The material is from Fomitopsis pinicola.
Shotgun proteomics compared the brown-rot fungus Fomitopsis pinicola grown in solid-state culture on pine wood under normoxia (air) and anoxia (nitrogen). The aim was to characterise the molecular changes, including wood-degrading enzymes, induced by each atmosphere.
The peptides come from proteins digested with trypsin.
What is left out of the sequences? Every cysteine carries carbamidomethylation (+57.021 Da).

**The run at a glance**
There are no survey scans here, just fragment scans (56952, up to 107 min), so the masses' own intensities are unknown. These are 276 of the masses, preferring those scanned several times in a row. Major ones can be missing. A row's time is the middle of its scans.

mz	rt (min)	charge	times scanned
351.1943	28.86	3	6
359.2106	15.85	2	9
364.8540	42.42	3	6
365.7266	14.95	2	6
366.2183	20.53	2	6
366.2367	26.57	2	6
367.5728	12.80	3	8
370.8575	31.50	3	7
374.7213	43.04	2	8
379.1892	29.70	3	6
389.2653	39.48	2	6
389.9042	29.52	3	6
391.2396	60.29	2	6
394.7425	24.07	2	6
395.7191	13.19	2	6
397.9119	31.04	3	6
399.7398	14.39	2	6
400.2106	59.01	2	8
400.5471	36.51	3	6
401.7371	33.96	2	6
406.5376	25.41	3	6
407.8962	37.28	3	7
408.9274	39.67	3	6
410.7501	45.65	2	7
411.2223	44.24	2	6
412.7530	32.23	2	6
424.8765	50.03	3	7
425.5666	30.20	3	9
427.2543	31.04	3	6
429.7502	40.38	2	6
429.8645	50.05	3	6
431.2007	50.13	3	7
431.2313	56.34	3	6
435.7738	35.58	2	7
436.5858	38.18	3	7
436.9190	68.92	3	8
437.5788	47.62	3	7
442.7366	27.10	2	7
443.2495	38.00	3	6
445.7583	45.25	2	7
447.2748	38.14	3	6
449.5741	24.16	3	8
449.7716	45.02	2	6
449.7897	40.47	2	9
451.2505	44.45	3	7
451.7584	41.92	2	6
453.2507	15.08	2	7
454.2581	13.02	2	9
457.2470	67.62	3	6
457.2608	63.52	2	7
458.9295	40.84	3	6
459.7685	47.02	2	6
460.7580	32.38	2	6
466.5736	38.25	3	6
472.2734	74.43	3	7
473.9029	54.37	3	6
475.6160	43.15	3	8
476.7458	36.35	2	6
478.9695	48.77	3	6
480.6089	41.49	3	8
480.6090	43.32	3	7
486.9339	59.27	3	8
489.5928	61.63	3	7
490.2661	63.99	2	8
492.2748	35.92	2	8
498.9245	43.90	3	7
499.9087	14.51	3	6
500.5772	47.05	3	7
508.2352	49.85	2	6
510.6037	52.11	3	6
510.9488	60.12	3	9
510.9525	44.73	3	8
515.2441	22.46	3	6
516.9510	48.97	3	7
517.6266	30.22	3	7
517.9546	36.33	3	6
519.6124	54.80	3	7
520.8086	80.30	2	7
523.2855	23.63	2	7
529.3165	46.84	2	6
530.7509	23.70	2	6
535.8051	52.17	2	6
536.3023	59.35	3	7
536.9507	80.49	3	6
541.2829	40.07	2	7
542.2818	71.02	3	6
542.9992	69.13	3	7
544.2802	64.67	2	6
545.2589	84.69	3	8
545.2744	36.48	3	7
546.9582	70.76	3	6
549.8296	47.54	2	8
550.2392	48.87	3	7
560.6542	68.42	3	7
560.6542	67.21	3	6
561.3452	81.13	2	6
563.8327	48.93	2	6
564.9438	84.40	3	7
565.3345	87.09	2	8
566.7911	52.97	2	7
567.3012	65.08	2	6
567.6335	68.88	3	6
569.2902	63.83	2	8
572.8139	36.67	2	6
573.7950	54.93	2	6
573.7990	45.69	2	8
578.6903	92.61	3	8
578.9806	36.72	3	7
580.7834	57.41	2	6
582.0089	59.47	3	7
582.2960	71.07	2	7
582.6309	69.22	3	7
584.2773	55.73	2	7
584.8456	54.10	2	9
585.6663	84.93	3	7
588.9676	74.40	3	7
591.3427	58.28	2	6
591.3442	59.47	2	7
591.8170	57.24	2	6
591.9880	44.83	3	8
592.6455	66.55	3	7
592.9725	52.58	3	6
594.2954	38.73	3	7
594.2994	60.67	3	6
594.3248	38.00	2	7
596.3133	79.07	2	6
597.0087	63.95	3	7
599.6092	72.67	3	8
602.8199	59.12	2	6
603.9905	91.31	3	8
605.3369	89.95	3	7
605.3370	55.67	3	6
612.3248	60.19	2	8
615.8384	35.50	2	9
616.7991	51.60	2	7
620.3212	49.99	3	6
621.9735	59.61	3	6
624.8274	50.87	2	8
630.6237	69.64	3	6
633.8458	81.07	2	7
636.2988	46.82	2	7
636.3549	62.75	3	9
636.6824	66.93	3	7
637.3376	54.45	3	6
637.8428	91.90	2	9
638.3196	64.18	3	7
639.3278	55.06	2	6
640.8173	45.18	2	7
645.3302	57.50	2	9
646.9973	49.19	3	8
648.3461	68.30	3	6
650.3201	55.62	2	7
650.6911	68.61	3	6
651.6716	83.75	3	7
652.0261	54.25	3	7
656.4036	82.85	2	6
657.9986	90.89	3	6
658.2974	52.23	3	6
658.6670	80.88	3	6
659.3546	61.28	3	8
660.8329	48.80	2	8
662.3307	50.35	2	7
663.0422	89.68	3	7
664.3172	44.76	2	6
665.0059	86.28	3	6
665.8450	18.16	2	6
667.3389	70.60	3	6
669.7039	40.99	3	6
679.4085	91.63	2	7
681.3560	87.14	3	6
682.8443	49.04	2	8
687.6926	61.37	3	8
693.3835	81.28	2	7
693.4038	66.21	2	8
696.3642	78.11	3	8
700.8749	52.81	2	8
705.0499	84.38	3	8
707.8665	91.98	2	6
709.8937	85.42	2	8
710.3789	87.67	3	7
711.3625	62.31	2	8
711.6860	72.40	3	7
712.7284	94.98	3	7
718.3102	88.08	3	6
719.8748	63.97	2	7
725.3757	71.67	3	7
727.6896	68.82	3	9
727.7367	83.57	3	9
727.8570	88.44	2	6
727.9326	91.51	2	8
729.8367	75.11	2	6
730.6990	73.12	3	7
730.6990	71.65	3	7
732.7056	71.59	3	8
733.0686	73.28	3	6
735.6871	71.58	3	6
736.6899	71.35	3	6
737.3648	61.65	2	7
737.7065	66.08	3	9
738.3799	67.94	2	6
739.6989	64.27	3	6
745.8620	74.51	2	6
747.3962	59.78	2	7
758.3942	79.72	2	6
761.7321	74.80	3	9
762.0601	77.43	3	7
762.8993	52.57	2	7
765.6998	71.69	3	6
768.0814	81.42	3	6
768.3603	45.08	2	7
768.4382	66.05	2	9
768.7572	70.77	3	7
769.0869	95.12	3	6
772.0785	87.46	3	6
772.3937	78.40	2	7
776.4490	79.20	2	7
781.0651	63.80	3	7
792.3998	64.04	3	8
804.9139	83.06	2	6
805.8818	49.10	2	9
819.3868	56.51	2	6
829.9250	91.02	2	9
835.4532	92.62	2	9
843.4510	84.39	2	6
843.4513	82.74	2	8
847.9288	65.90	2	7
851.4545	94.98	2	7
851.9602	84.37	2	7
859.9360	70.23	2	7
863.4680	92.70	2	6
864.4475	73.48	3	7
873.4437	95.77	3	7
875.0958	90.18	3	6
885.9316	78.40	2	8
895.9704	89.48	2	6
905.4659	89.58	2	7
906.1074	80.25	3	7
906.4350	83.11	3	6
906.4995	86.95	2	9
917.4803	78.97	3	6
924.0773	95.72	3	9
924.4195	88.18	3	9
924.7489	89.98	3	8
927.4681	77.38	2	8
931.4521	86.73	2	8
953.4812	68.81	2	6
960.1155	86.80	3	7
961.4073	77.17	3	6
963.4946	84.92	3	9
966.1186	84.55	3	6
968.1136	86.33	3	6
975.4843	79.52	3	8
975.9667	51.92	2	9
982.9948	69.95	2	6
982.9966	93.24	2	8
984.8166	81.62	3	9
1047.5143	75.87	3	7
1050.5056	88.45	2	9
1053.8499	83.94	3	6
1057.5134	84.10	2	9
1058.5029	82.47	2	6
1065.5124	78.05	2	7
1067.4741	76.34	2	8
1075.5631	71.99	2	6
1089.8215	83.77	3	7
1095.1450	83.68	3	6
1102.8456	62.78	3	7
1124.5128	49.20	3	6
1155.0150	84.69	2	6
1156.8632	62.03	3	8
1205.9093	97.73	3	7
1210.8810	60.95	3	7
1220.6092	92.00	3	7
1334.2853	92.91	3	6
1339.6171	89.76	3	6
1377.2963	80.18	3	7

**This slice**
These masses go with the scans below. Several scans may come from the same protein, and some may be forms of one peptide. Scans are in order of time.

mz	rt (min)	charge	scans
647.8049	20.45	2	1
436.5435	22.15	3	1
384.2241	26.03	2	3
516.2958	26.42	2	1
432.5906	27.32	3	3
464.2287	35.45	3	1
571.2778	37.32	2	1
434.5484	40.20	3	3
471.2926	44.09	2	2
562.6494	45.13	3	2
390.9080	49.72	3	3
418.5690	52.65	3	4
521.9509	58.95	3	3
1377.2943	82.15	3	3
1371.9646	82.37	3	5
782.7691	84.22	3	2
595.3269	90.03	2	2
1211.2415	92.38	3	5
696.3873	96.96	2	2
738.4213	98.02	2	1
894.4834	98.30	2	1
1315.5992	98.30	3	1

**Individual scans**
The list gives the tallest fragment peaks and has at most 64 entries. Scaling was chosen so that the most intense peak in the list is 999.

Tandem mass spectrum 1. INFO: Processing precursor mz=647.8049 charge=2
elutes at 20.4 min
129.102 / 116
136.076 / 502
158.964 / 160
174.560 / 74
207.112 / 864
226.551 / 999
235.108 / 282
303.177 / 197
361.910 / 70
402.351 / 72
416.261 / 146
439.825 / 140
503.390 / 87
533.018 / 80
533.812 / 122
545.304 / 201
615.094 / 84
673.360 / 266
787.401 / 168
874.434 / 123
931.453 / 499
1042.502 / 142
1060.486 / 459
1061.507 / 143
Marked peaks:
303.18,y3 +AGR
416.26,y4 +I
545.30,y5 +E
673.36,y7 +GA
787.40,y8 +N
874.43,y9 +S
931.45,y10 +G
1060.49,y11 +E
235.11,b2 +AY
1042.50,y11-18
207.11,a2
136.08,imm Y
Plausible peptides:
1) AYEGSNGAEIAGR - 99%

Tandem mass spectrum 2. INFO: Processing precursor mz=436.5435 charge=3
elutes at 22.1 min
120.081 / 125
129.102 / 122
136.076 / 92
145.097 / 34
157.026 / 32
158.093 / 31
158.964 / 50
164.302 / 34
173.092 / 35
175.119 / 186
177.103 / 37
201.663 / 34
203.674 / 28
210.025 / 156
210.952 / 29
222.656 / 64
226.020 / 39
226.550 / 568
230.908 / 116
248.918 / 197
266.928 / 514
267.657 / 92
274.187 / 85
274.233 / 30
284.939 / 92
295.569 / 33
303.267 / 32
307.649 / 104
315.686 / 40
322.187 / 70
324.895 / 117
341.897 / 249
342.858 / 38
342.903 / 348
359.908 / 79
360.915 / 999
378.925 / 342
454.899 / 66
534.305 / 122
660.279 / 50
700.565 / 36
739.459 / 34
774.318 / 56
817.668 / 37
Marked peaks:
175.12,y1 +R
274.19,y2 +V
534.31,y4 +PY
267.66,y4(2+)
660.28,b5
774.32,b6 +N
158.09,y1-17
136.08,imm Y
Plausible peptides:
1) CLRDDNPYVR - 90%

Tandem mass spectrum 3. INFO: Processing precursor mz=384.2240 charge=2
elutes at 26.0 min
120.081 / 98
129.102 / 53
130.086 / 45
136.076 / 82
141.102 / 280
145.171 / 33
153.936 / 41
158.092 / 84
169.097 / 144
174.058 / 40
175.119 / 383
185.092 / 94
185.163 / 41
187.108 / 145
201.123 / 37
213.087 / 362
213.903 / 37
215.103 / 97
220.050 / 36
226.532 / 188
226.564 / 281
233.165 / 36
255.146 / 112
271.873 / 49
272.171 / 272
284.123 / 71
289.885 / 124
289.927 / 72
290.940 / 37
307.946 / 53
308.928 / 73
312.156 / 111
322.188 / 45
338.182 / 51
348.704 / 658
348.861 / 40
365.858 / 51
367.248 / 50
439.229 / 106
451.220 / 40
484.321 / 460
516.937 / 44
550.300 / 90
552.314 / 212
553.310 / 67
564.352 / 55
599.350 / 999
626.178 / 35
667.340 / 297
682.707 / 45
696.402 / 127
Marked peaks:
175.12,y1 +R
272.17,y2 +P
484.32,y4 +VI
599.35,y5 +D
696.40,y6 +P
348.70,y6(2+)
169.10,b2 +AP
284.12,b3 +D
158.09,y1-17
255.15,y2-17
141.10,a2
185.09,int PD-28
187.11,int DV-28
213.09,int PD
215.10,int DV
312.16,int PDV
Plausible peptides:
1) APDVIPR - 95%

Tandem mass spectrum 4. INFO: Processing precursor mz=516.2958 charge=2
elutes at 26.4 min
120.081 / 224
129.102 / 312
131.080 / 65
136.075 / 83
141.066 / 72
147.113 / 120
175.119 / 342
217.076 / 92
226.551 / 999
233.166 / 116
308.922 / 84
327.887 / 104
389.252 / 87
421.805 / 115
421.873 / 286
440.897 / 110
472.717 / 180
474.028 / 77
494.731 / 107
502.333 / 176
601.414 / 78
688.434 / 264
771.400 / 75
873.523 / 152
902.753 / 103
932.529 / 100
Marked peaks:
175.12,y1 +R
389.25,y3 +LT
502.33,y4 +I
601.41,y5 +V
688.43,y6 +S
873.52,y8 +GQ
141.07,b2-18
131.08,a2
Plausible peptides:
1) GTGQSVILTR - 99%

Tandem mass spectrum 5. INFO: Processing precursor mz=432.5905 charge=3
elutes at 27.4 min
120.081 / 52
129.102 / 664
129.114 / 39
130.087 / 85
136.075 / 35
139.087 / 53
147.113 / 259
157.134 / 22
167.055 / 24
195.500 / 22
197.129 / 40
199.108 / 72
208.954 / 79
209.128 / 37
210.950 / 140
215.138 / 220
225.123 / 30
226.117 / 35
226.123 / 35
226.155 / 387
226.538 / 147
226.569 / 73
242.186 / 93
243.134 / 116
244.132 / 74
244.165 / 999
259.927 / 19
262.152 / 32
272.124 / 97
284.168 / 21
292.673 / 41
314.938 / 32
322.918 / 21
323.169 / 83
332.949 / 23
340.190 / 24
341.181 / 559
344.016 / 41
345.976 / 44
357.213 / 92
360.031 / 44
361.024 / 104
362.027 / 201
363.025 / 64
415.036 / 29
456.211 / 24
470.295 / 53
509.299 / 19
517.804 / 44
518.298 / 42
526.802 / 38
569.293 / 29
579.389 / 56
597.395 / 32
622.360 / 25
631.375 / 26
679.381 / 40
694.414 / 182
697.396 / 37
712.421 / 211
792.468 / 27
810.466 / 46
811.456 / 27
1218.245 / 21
Marked peaks:
147.11,y1 +K
244.17,y2 +P
292.67,y5(2+) +PKD
243.13,b2 +EL
597.40,b5 +LKL
712.42,b6 +D
526.80,b9(2+) +PKD
129.10,y1-18
130.09,y1-17
226.16,y2-18
341.18,y3-18
225.12,b2-18
579.39,b5-18
694.41,b6-18
215.14,a2
242.19,int LK
357.21,int KLD
456.21,int DPKD
470.30,int LKLD
Plausible peptides:
1) ELLKLDPKDPK - 98%

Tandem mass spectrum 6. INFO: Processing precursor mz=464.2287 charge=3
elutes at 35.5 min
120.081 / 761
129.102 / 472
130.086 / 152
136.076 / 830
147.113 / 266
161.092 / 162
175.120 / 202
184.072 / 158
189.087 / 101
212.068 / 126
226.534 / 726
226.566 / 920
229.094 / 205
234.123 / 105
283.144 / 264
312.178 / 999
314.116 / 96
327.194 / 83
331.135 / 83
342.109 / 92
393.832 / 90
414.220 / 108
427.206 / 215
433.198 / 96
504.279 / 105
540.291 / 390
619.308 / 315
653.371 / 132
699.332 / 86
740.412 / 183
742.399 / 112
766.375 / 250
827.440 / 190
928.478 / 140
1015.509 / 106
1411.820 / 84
Marked peaks:
175.12,y1 +R
312.18,y2 +H
427.21,y3 +D
540.29,y4 +I
653.37,y5 +L
327.19,y5(2+)
740.41,y6 +S
827.44,y7 +S
414.22,y7(2+)
928.48,y8 +T
1015.51,y9 +S
229.09,b2 +NN
212.07,b2-17
161.09,int ST-28
189.09,int ST
120.08,imm F
Plausible peptides:
1) NNFSTSSLIDHR - 99%

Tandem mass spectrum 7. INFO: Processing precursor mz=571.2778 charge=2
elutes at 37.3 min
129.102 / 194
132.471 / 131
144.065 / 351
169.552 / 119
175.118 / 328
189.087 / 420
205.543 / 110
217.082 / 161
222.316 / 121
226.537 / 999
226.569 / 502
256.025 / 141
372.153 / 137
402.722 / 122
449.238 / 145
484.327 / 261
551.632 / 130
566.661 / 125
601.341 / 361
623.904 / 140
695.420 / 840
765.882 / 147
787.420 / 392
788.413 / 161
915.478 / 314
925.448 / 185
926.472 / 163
Marked peaks:
175.12,y1 +R
484.33,y4 +PLV
695.42,y6 +PN
217.08,b2 +DT
189.09,a2
Plausible peptides:
1) DTDDPNPLVR - 75%
2) other - 25%

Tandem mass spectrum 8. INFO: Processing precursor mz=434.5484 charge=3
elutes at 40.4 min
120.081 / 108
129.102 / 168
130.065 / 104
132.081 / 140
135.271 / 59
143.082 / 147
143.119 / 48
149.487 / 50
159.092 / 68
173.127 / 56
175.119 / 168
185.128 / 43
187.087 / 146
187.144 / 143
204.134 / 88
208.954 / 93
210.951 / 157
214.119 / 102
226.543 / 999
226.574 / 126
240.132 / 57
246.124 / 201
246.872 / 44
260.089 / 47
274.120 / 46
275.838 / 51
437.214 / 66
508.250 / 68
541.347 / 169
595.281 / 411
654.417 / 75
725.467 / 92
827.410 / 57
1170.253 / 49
Marked peaks: nothing assigned
Plausible peptides: no confident match

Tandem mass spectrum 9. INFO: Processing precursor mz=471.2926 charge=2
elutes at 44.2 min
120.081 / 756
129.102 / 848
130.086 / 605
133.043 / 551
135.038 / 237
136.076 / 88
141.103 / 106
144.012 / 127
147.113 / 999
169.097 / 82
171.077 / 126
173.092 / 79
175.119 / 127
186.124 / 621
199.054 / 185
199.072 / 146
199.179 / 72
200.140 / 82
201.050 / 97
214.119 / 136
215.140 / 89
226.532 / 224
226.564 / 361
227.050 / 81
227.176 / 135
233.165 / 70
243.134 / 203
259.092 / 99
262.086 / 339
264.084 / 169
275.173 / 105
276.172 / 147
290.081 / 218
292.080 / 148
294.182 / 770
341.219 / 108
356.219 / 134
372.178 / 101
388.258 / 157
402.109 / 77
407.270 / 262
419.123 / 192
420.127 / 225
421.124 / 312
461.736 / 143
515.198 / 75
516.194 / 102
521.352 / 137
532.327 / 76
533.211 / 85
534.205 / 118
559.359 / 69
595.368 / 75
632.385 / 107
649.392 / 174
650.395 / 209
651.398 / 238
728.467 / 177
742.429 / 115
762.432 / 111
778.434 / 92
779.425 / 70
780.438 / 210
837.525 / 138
Marked peaks:
147.11,y1 +K
275.17,y2 +Q
388.26,y3 +L
728.47,y6 +NLL
214.12,b2 +NV
129.10,y1-18
130.09,y1-17
356.22,y6-17(2+)
650.40,b6-17
186.12,a2
341.22,int NLL
Plausible peptides:
1) NVNLLLQK - 95%

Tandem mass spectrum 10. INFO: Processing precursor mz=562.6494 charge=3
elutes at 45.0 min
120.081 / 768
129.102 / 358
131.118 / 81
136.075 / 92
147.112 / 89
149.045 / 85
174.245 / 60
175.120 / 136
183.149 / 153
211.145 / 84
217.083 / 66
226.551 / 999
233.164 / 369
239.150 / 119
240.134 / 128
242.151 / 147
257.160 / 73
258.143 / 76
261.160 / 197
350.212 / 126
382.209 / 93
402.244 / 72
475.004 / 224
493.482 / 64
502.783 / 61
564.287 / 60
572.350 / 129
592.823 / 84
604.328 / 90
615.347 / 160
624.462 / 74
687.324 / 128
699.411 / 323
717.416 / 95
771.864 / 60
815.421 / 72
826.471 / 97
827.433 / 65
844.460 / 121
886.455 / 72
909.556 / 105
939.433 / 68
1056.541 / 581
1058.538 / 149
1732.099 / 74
Marked peaks:
175.12,y1 +R
402.24,y3 +VQ
572.35,y5 +GL
844.46,y8 +GSQ
1056.54,y10 +PD
592.82,y11(2+) +K
261.16,b2 +LF
827.43,y8-17
233.16,a2
120.08,imm F
Plausible peptides:
1) LFLQKPDGSQGLVQR - 99%

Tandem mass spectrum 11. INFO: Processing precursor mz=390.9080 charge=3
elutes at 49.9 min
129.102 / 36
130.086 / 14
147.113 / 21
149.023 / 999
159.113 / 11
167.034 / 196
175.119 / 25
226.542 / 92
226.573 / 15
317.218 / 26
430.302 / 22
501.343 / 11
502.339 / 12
Marked peaks:
147.11,y1 +K
317.22,y3 +GL
159.11,y3(2+)
430.30,y4 +I
501.34,y5 +A
129.10,y1-18
130.09,y1-17
Plausible peptides:
1) IKDELAAIGLK - 90%

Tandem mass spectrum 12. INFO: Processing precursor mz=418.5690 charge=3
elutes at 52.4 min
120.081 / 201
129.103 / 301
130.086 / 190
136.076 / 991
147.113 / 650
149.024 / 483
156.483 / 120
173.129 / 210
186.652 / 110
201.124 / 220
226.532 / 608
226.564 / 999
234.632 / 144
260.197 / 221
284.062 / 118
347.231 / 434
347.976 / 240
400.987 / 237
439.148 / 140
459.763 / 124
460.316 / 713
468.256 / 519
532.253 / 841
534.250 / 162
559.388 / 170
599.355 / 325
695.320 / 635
Marked peaks:
147.11,y1 +K
260.20,y2 +L
347.23,y3 +S
460.32,y4 +L
559.39,y5 +V
532.25,b4
695.32,b5 +Y
129.10,y1-18
130.09,y1-17
468.26,b4-64
173.13,int LS-28
201.12,int LS
136.08,imm Y
Plausible peptides:
1) M(+15.99)RLDYVLSLK - 99%

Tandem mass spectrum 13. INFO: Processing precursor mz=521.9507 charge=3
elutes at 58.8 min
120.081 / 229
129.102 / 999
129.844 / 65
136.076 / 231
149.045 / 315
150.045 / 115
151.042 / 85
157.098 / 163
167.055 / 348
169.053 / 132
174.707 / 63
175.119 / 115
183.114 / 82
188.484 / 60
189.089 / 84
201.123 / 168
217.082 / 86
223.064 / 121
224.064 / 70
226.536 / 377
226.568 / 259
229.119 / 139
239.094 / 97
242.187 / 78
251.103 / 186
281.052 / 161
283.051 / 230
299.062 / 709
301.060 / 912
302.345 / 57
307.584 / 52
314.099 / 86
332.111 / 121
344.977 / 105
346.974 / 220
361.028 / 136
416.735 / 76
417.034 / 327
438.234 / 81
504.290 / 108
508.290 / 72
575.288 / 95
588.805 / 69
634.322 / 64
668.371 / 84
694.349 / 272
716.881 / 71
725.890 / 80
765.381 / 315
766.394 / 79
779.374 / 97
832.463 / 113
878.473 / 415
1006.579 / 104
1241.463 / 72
Marked peaks:
175.12,y1 +R
508.29,y4 +YGL
694.35,y6 +GE
765.38,y7 +A
878.47,y8 +L
1006.58,y9 +K
668.37,y12(2+) +SEL
725.89,y13(2+) +D
229.12,b2 +LD
716.88,y13-18(2+)
201.12,a2
314.10,int DSE-18
332.11,int DSE
136.08,imm Y
Plausible peptides:
1) LDSELKLAGEYGLR - 99%

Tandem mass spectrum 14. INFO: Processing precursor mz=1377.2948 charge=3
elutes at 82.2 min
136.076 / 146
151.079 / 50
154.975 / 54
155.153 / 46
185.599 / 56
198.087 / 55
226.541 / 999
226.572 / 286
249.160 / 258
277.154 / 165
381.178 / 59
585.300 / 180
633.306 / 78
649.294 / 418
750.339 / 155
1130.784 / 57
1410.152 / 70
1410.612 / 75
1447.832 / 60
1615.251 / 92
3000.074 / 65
Marked peaks:
381.18,y3 +SM(+15.99)K
649.29,y6 +PGN
750.34,y7 +T
277.15,b2 +LY
585.30,y6-64
249.16,a2
136.08,imm Y
Plausible peptides:
1) LYFGSATDNPELTDTTYTSYLN(+0.98)NSQHFGQLTPGNSM(+15.99)K - 15%
2) LYFGSATDNPELTDTTYTSYLNN(+0.98)SQHFGQLTPGNSM(+15.99)K - 15%
3) LYFGSATDNPELTDTTYTSYLNNSQHFGQLTPGNSM(+15.99)K at M+1 - 15%
4) LYFGSATDN(+0.98)PELTDTTYTSYLNNSQHFGQLTPGNSM(+15.99)K - 10%
5) other - 45%
Deamidation and a 13C precursor both add about 1 Da.

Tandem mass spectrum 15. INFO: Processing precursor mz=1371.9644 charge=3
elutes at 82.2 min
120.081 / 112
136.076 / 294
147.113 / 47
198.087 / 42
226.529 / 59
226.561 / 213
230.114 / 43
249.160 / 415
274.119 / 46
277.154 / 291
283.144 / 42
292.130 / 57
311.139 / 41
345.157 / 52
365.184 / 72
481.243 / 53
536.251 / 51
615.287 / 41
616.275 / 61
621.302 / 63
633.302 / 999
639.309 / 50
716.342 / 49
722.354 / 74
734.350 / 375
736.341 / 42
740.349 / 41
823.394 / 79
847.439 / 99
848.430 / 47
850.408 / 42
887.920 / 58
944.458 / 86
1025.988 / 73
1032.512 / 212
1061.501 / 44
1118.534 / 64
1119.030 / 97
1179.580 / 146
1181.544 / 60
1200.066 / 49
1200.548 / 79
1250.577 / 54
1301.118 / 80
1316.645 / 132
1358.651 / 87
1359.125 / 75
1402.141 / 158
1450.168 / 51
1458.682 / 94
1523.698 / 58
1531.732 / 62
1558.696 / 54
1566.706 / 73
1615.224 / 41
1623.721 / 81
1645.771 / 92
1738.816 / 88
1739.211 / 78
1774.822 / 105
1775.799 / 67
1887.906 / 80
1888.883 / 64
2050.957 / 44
Marked peaks:
147.11,y1 +K
365.18,y3 +SM
536.25,y5 +GN
633.30,y6 +P
734.35,y7 +T
847.44,y8 +L
1032.51,y10 +GQ
1179.58,y11 +F
1316.65,y12 +H
1531.73,y14 +SQ
1645.77,y15 +N
823.39,y15(2+)
277.15,b2 +LY
481.24,b4 +FG
639.31,b6 +SA
740.35,b7 +T
615.29,y6-18
616.28,y6-17
716.34,y7-18
621.30,b6-18
722.35,b7-18
249.16,a2
274.12,int FGS-18
283.14,int YF-28
292.13,int FGS
311.14,int YF
120.08,imm F
136.08,imm Y
Plausible peptides:
1) LYFGSATDNPELTDTTYTSYLNNSQHFGQLTPGNSMK at M+1 - 65%
2) LYFGSATDNPELTDTTYTSYLN(+0.98)NSQHFGQLTPGNSMK - 15%
3) LYFGSATDN(+0.98)PELTDTTYTSYLNNSQHFGQLTPGNSMK - 10%
Deamidation and a 13C precursor both add about 1 Da.

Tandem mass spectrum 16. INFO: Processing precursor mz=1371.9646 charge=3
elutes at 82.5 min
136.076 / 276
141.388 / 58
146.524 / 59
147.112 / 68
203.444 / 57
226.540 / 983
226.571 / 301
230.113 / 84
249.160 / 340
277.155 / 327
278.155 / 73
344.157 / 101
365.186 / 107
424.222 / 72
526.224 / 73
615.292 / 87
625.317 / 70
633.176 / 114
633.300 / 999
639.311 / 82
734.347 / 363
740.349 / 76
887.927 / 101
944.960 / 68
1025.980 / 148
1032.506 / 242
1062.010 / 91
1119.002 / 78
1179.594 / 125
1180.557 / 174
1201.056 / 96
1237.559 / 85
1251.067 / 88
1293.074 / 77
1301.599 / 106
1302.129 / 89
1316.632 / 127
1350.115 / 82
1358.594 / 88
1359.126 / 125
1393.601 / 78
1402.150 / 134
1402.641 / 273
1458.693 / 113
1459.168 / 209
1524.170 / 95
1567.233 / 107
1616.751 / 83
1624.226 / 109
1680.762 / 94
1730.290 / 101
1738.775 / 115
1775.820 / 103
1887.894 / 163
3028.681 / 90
Marked peaks:
147.11,y1 +K
278.16,y2 +M
365.19,y3 +S
633.30,y6 +PGN
734.35,y7 +T
1032.51,y10 +GQL
1179.59,y11 +F
1316.63,y12 +H
1062.01,y19(2+)
277.16,b2 +LY
424.22,b3 +F
639.31,b6 +GSA
740.35,b7 +T
615.29,y6-18
1459.17,b26-17(2+)
249.16,a2
136.08,imm Y
Plausible peptides:
1) LYFGSATDNPELTDTTYTSYLNNSQHFGQLTPGNSMK at M+1 - 75%
2) LYFGSATDN(+0.98)PELTDTTYTSYLNNSQHFGQLTPGNSMK - 5%
3) other - 20%
Deamidation and a 13C precursor both add about 1 Da.

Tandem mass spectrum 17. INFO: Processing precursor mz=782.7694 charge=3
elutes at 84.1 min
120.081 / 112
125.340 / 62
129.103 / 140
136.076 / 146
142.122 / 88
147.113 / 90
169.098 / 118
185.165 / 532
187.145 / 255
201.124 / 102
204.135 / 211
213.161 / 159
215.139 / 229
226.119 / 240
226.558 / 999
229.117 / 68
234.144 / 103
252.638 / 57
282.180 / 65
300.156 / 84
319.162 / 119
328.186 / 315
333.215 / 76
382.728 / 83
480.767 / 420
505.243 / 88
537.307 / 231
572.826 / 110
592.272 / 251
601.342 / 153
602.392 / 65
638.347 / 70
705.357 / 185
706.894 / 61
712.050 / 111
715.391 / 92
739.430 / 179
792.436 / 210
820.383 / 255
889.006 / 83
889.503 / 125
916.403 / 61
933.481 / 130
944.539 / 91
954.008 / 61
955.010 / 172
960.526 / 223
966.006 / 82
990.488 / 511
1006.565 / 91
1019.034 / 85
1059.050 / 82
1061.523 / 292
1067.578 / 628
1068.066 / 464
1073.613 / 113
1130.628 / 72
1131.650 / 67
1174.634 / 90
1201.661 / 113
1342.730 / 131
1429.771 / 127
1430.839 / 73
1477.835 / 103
Marked peaks:
147.11,y1 +K
234.14,y2 +S
333.22,y3 +V
602.39,y6 +GLV
944.54,y9 +QVD
1130.63,y11 +SV
1477.84,y14 +PLH
739.43,y14(2+)
889.01,y17(2+) +GEI
1067.58,y20(2+) +DLE
712.05,y20(3+)
213.16,b2 +VI
328.19,b3 +D
129.10,y1-18
1059.05,y20-17(2+)
185.17,a2
300.16,int LEG
889.50,y17(2+) isotope
Plausible peptides:
1) VIDLEGEIPLHSVQVDGLVVSK - 90%
Probable second peptide in the scan: ITPQAERPIPALAGLDLSWDGK/3 at m/z 783.42, with y2 204.14, b2 215.14, y3 319.16, y4 505.24, y5 592.27, y6 705.36, y7 820.38, y9 990.49, b9 1006.57, y10 1061.52

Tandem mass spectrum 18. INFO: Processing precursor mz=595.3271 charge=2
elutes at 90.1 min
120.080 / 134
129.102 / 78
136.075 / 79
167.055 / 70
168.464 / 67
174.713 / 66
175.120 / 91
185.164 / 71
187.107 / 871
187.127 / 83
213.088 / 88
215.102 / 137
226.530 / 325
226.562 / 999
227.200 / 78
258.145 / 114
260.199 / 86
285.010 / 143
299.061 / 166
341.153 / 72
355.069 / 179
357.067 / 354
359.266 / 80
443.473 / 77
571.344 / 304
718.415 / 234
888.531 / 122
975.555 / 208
Marked peaks:
260.20,y2 +LK
359.27,y3 +V
571.34,y5 +PD
718.42,y6 +F
888.53,y8 +GL
975.56,y9 +S
215.10,b2 +DV
129.10,y1-18
187.11,a2
213.09,int PD
258.15,int SGL
120.08,imm F
Plausible peptides:
1) DVSGLFPDVLK - 99%

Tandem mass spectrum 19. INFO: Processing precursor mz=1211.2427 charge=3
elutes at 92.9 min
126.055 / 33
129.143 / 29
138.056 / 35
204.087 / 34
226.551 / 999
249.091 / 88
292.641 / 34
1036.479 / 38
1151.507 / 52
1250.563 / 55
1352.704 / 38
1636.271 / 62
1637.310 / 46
Marked peaks:
1036.48,y9
1151.51,y10 +D
1250.56,y11 +V
249.09,b2 +M(+15.99)T
Plausible peptides:
1) M(+15.99)TLPETDALLEQQKQDFYNVVDACLQVSACK at M+1 - 60%
2) other - 40%

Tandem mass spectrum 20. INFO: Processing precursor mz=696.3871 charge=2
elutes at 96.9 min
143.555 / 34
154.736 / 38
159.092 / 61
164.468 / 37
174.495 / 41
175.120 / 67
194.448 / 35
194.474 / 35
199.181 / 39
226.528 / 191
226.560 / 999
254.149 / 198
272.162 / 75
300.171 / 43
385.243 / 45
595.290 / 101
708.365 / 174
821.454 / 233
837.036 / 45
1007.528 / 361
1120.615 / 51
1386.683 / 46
Marked peaks:
175.12,y1 +R
595.29,y5
708.37,y6 +I
821.45,y7 +I
1007.53,y8 +W
1120.62,y9 +I
272.16,b3 +ASL
385.24,b4 +I
254.15,b3-18
300.17,int IW
159.09,imm W
Plausible peptides:
1) ASLIWIIGEYAR - 99%

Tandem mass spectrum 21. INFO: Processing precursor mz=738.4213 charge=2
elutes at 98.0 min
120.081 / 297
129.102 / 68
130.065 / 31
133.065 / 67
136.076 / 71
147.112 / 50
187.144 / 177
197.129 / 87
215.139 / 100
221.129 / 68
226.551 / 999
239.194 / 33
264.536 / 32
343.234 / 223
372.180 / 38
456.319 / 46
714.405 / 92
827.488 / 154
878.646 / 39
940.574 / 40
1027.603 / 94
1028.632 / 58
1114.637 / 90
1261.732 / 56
Marked peaks:
147.11,y1 +K
343.23,y3 +PV
456.32,y4 +L
714.41,y6 +EE
827.49,y7 +L
940.57,y8 +I
1027.60,y9 +S
1114.64,y10 +S
215.14,b2 +LT
129.10,y1-18
197.13,b2-18
187.14,a2
120.08,imm F
Plausible peptides:
1) LTFSSILEELPVK - 99%

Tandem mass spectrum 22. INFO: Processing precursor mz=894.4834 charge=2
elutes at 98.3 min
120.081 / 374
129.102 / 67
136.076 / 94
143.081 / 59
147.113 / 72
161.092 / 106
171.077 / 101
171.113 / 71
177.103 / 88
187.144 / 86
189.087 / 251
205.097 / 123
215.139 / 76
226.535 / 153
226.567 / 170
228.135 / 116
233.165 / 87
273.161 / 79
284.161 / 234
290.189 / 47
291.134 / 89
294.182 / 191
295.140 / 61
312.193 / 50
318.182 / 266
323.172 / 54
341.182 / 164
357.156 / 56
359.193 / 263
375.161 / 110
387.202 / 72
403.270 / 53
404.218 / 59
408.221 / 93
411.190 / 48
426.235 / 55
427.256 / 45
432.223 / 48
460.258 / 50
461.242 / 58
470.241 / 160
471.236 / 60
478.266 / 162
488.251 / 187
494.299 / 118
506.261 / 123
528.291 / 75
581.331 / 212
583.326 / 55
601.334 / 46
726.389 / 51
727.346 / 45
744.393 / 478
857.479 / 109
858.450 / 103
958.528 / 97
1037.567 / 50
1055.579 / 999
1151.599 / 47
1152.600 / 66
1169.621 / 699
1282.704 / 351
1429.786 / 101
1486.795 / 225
Marked peaks:
147.11,y1 +K
294.18,y2 +F
494.30,y4 +SL
581.33,y5 +S
744.39,y6 +Y
857.48,y7 +I
958.53,y8 +T
1055.58,y9 +P
528.29,y9(2+)
1169.62,y10 +N
1282.70,y11 +I
1429.79,y12 +F
1486.80,y13 +G
189.09,b2 +ST
359.19,b4 +IG
506.26,b5 +F
129.10,y1-18
726.39,y6-18
1037.57,y9-18
1152.60,y10-17
171.08,b2-18
284.16,b3-18
341.18,b4-18
488.25,b5-18
601.33,b6-18
161.09,a2
478.27,a5
171.11,int IG
177.10,int GF-28
187.14,int TI-28
205.10,int GF
215.14,int TI
228.14,int IN
312.19,int PTI
318.18,int IGF
426.24,int INPT
432.22,int GFIN
120.08,imm F
136.08,imm Y
Plausible peptides:
1) STIGFINPTIYSSLFK - 99%

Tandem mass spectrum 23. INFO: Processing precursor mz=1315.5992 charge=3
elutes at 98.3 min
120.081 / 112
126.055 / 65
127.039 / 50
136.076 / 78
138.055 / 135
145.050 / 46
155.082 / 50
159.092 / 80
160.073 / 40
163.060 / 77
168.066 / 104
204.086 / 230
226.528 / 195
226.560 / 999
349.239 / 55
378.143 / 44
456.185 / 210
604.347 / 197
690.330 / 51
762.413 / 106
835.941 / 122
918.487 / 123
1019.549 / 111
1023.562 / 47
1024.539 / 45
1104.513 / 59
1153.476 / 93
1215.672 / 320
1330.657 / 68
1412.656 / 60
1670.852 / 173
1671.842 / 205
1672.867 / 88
Marked peaks:
604.35,y5
762.41,y7 +GT
1019.55,y10 +TGV
1215.67,y12 +PV
1670.85,y16
835.94,y16(2+)
456.19,int PGWD
120.08,imm F
136.08,imm Y
159.09,imm W
1671.84,y16 isotope
Plausible peptides:
1) DAFNDITSGSNPGCGTNGFYAQPGWDPVTGVGTPNFVK - 60%
2) other - 40%

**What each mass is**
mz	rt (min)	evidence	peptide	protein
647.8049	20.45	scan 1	AYEGSNGAEIAGR	RRM domain-containing protein (S8E3L7)
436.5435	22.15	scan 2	CLRDDNPYVR	AP complex subunit beta (S8FCD4)
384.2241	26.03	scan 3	APDVIPR	alanine--glyoxylate transaminase (S8E8E7)
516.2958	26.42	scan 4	GTGQSVILTR	Association with the SNF1 complex (ASC) domain-containing protein (S8G492)
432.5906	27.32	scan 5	ELLKLDPKDPK	Uncharacterized protein (S8FM76)
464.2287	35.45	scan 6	NNFSTSSLIDHR	Eukaryotic translation initiation factor 3 subunit H (S8EKR7)
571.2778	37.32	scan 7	DTDDPNPLVR (uncertain)	AP complex subunit beta (S8FCD4), if the peptide is right
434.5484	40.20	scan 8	unlabelled	-
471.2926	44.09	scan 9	NVNLLLQK	AP complex subunit beta (S8FCD4)
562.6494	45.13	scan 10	LFLQKPDGSQGLVQR	AP complex subunit beta (S8FCD4)
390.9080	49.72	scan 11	IKDELAAIGLK	alanine--glyoxylate transaminase (S8E8E7)
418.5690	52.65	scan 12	M(+15.99)RLDYVLSLK	Uncharacterized protein (S8FM76)
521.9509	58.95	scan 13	LDSELKLAGEYGLR	Uncharacterized protein (S8FM76)
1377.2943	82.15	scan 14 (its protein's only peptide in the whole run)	LYFGSATDNPELTDTTYTSYLN(+0.98)NSQHFGQLTPGNSM(+15.99)K (only a guess)	Beta-xylanase (A0A165PJZ2), if the peptide is right (rests on one peptide)
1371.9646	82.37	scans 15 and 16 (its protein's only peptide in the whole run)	LYFGSATDNPELTDTTYTSYLNNSQHFGQLTPGNSMK at M+1 (uncertain)	Beta-xylanase (A0A165PJZ2), if the peptide is right (rests on one peptide)
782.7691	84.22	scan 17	VIDLEGEIPLHSVQVDGLVVSK	Eukaryotic translation initiation factor 3 subunit H (S8EKR7)
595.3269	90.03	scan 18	DVSGLFPDVLK	AP complex subunit beta (S8FCD4)
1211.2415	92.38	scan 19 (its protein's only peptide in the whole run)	M(+15.99)TLPETDALLEQQKQDFYNVVDACLQVSACK at M+1 (uncertain)	Beta-xylanase (A0A165PJZ2), if the peptide is right (rests on one peptide)
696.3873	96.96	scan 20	ASLIWIIGEYAR	AP complex subunit beta (S8FCD4)
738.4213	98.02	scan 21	LTFSSILEELPVK	Eukaryotic translation initiation factor 3 subunit H (S8EKR7)
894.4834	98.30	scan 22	STIGFINPTIYSSLFK	tripeptidyl-peptidase II (S8DUL5)
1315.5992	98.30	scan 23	DAFNDITSGSNPGCGTNGFYAQPGWDPVTGVGTPNFVK (uncertain)	tripeptidyl-peptidase II (S8DUL5), if the peptide is right

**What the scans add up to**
- Scans 2, 9, 10, 18 and 20: 5 peptides of AP complex subunit beta (FOMPIDRAFT_150931, S8FCD4, Fomitopsis schrenkii). These scans cover residues 44-54, 127-136, 306-313, 447-458 and 492-506 of its 728 residues. Scan 7 may belong here too.
- Scans 3 and 11: 2 peptides of alanine--glyoxylate transaminase (FOMPIDRAFT_1023472, S8E8E7, Fomitopsis schrenkii). These scans cover residues 290-300 and 324-330 of its 391 residues.
- Scans 5, 12 and 13: 3 peptides of Uncharacterized protein (FOMPIDRAFT_1024265, S8FM76, Fomitopsis schrenkii). These scans cover residues 24-37, 58-68 and 91-100 of its 192 residues.
- Scans 6, 17 and 21: 3 peptides of Eukaryotic translation initiation factor 3 subunit H (FOMPIDRAFT_1114837, S8EKR7, Fomitopsis schrenkii). These scans cover residues 33-54 and 188-212 of its 373 residues.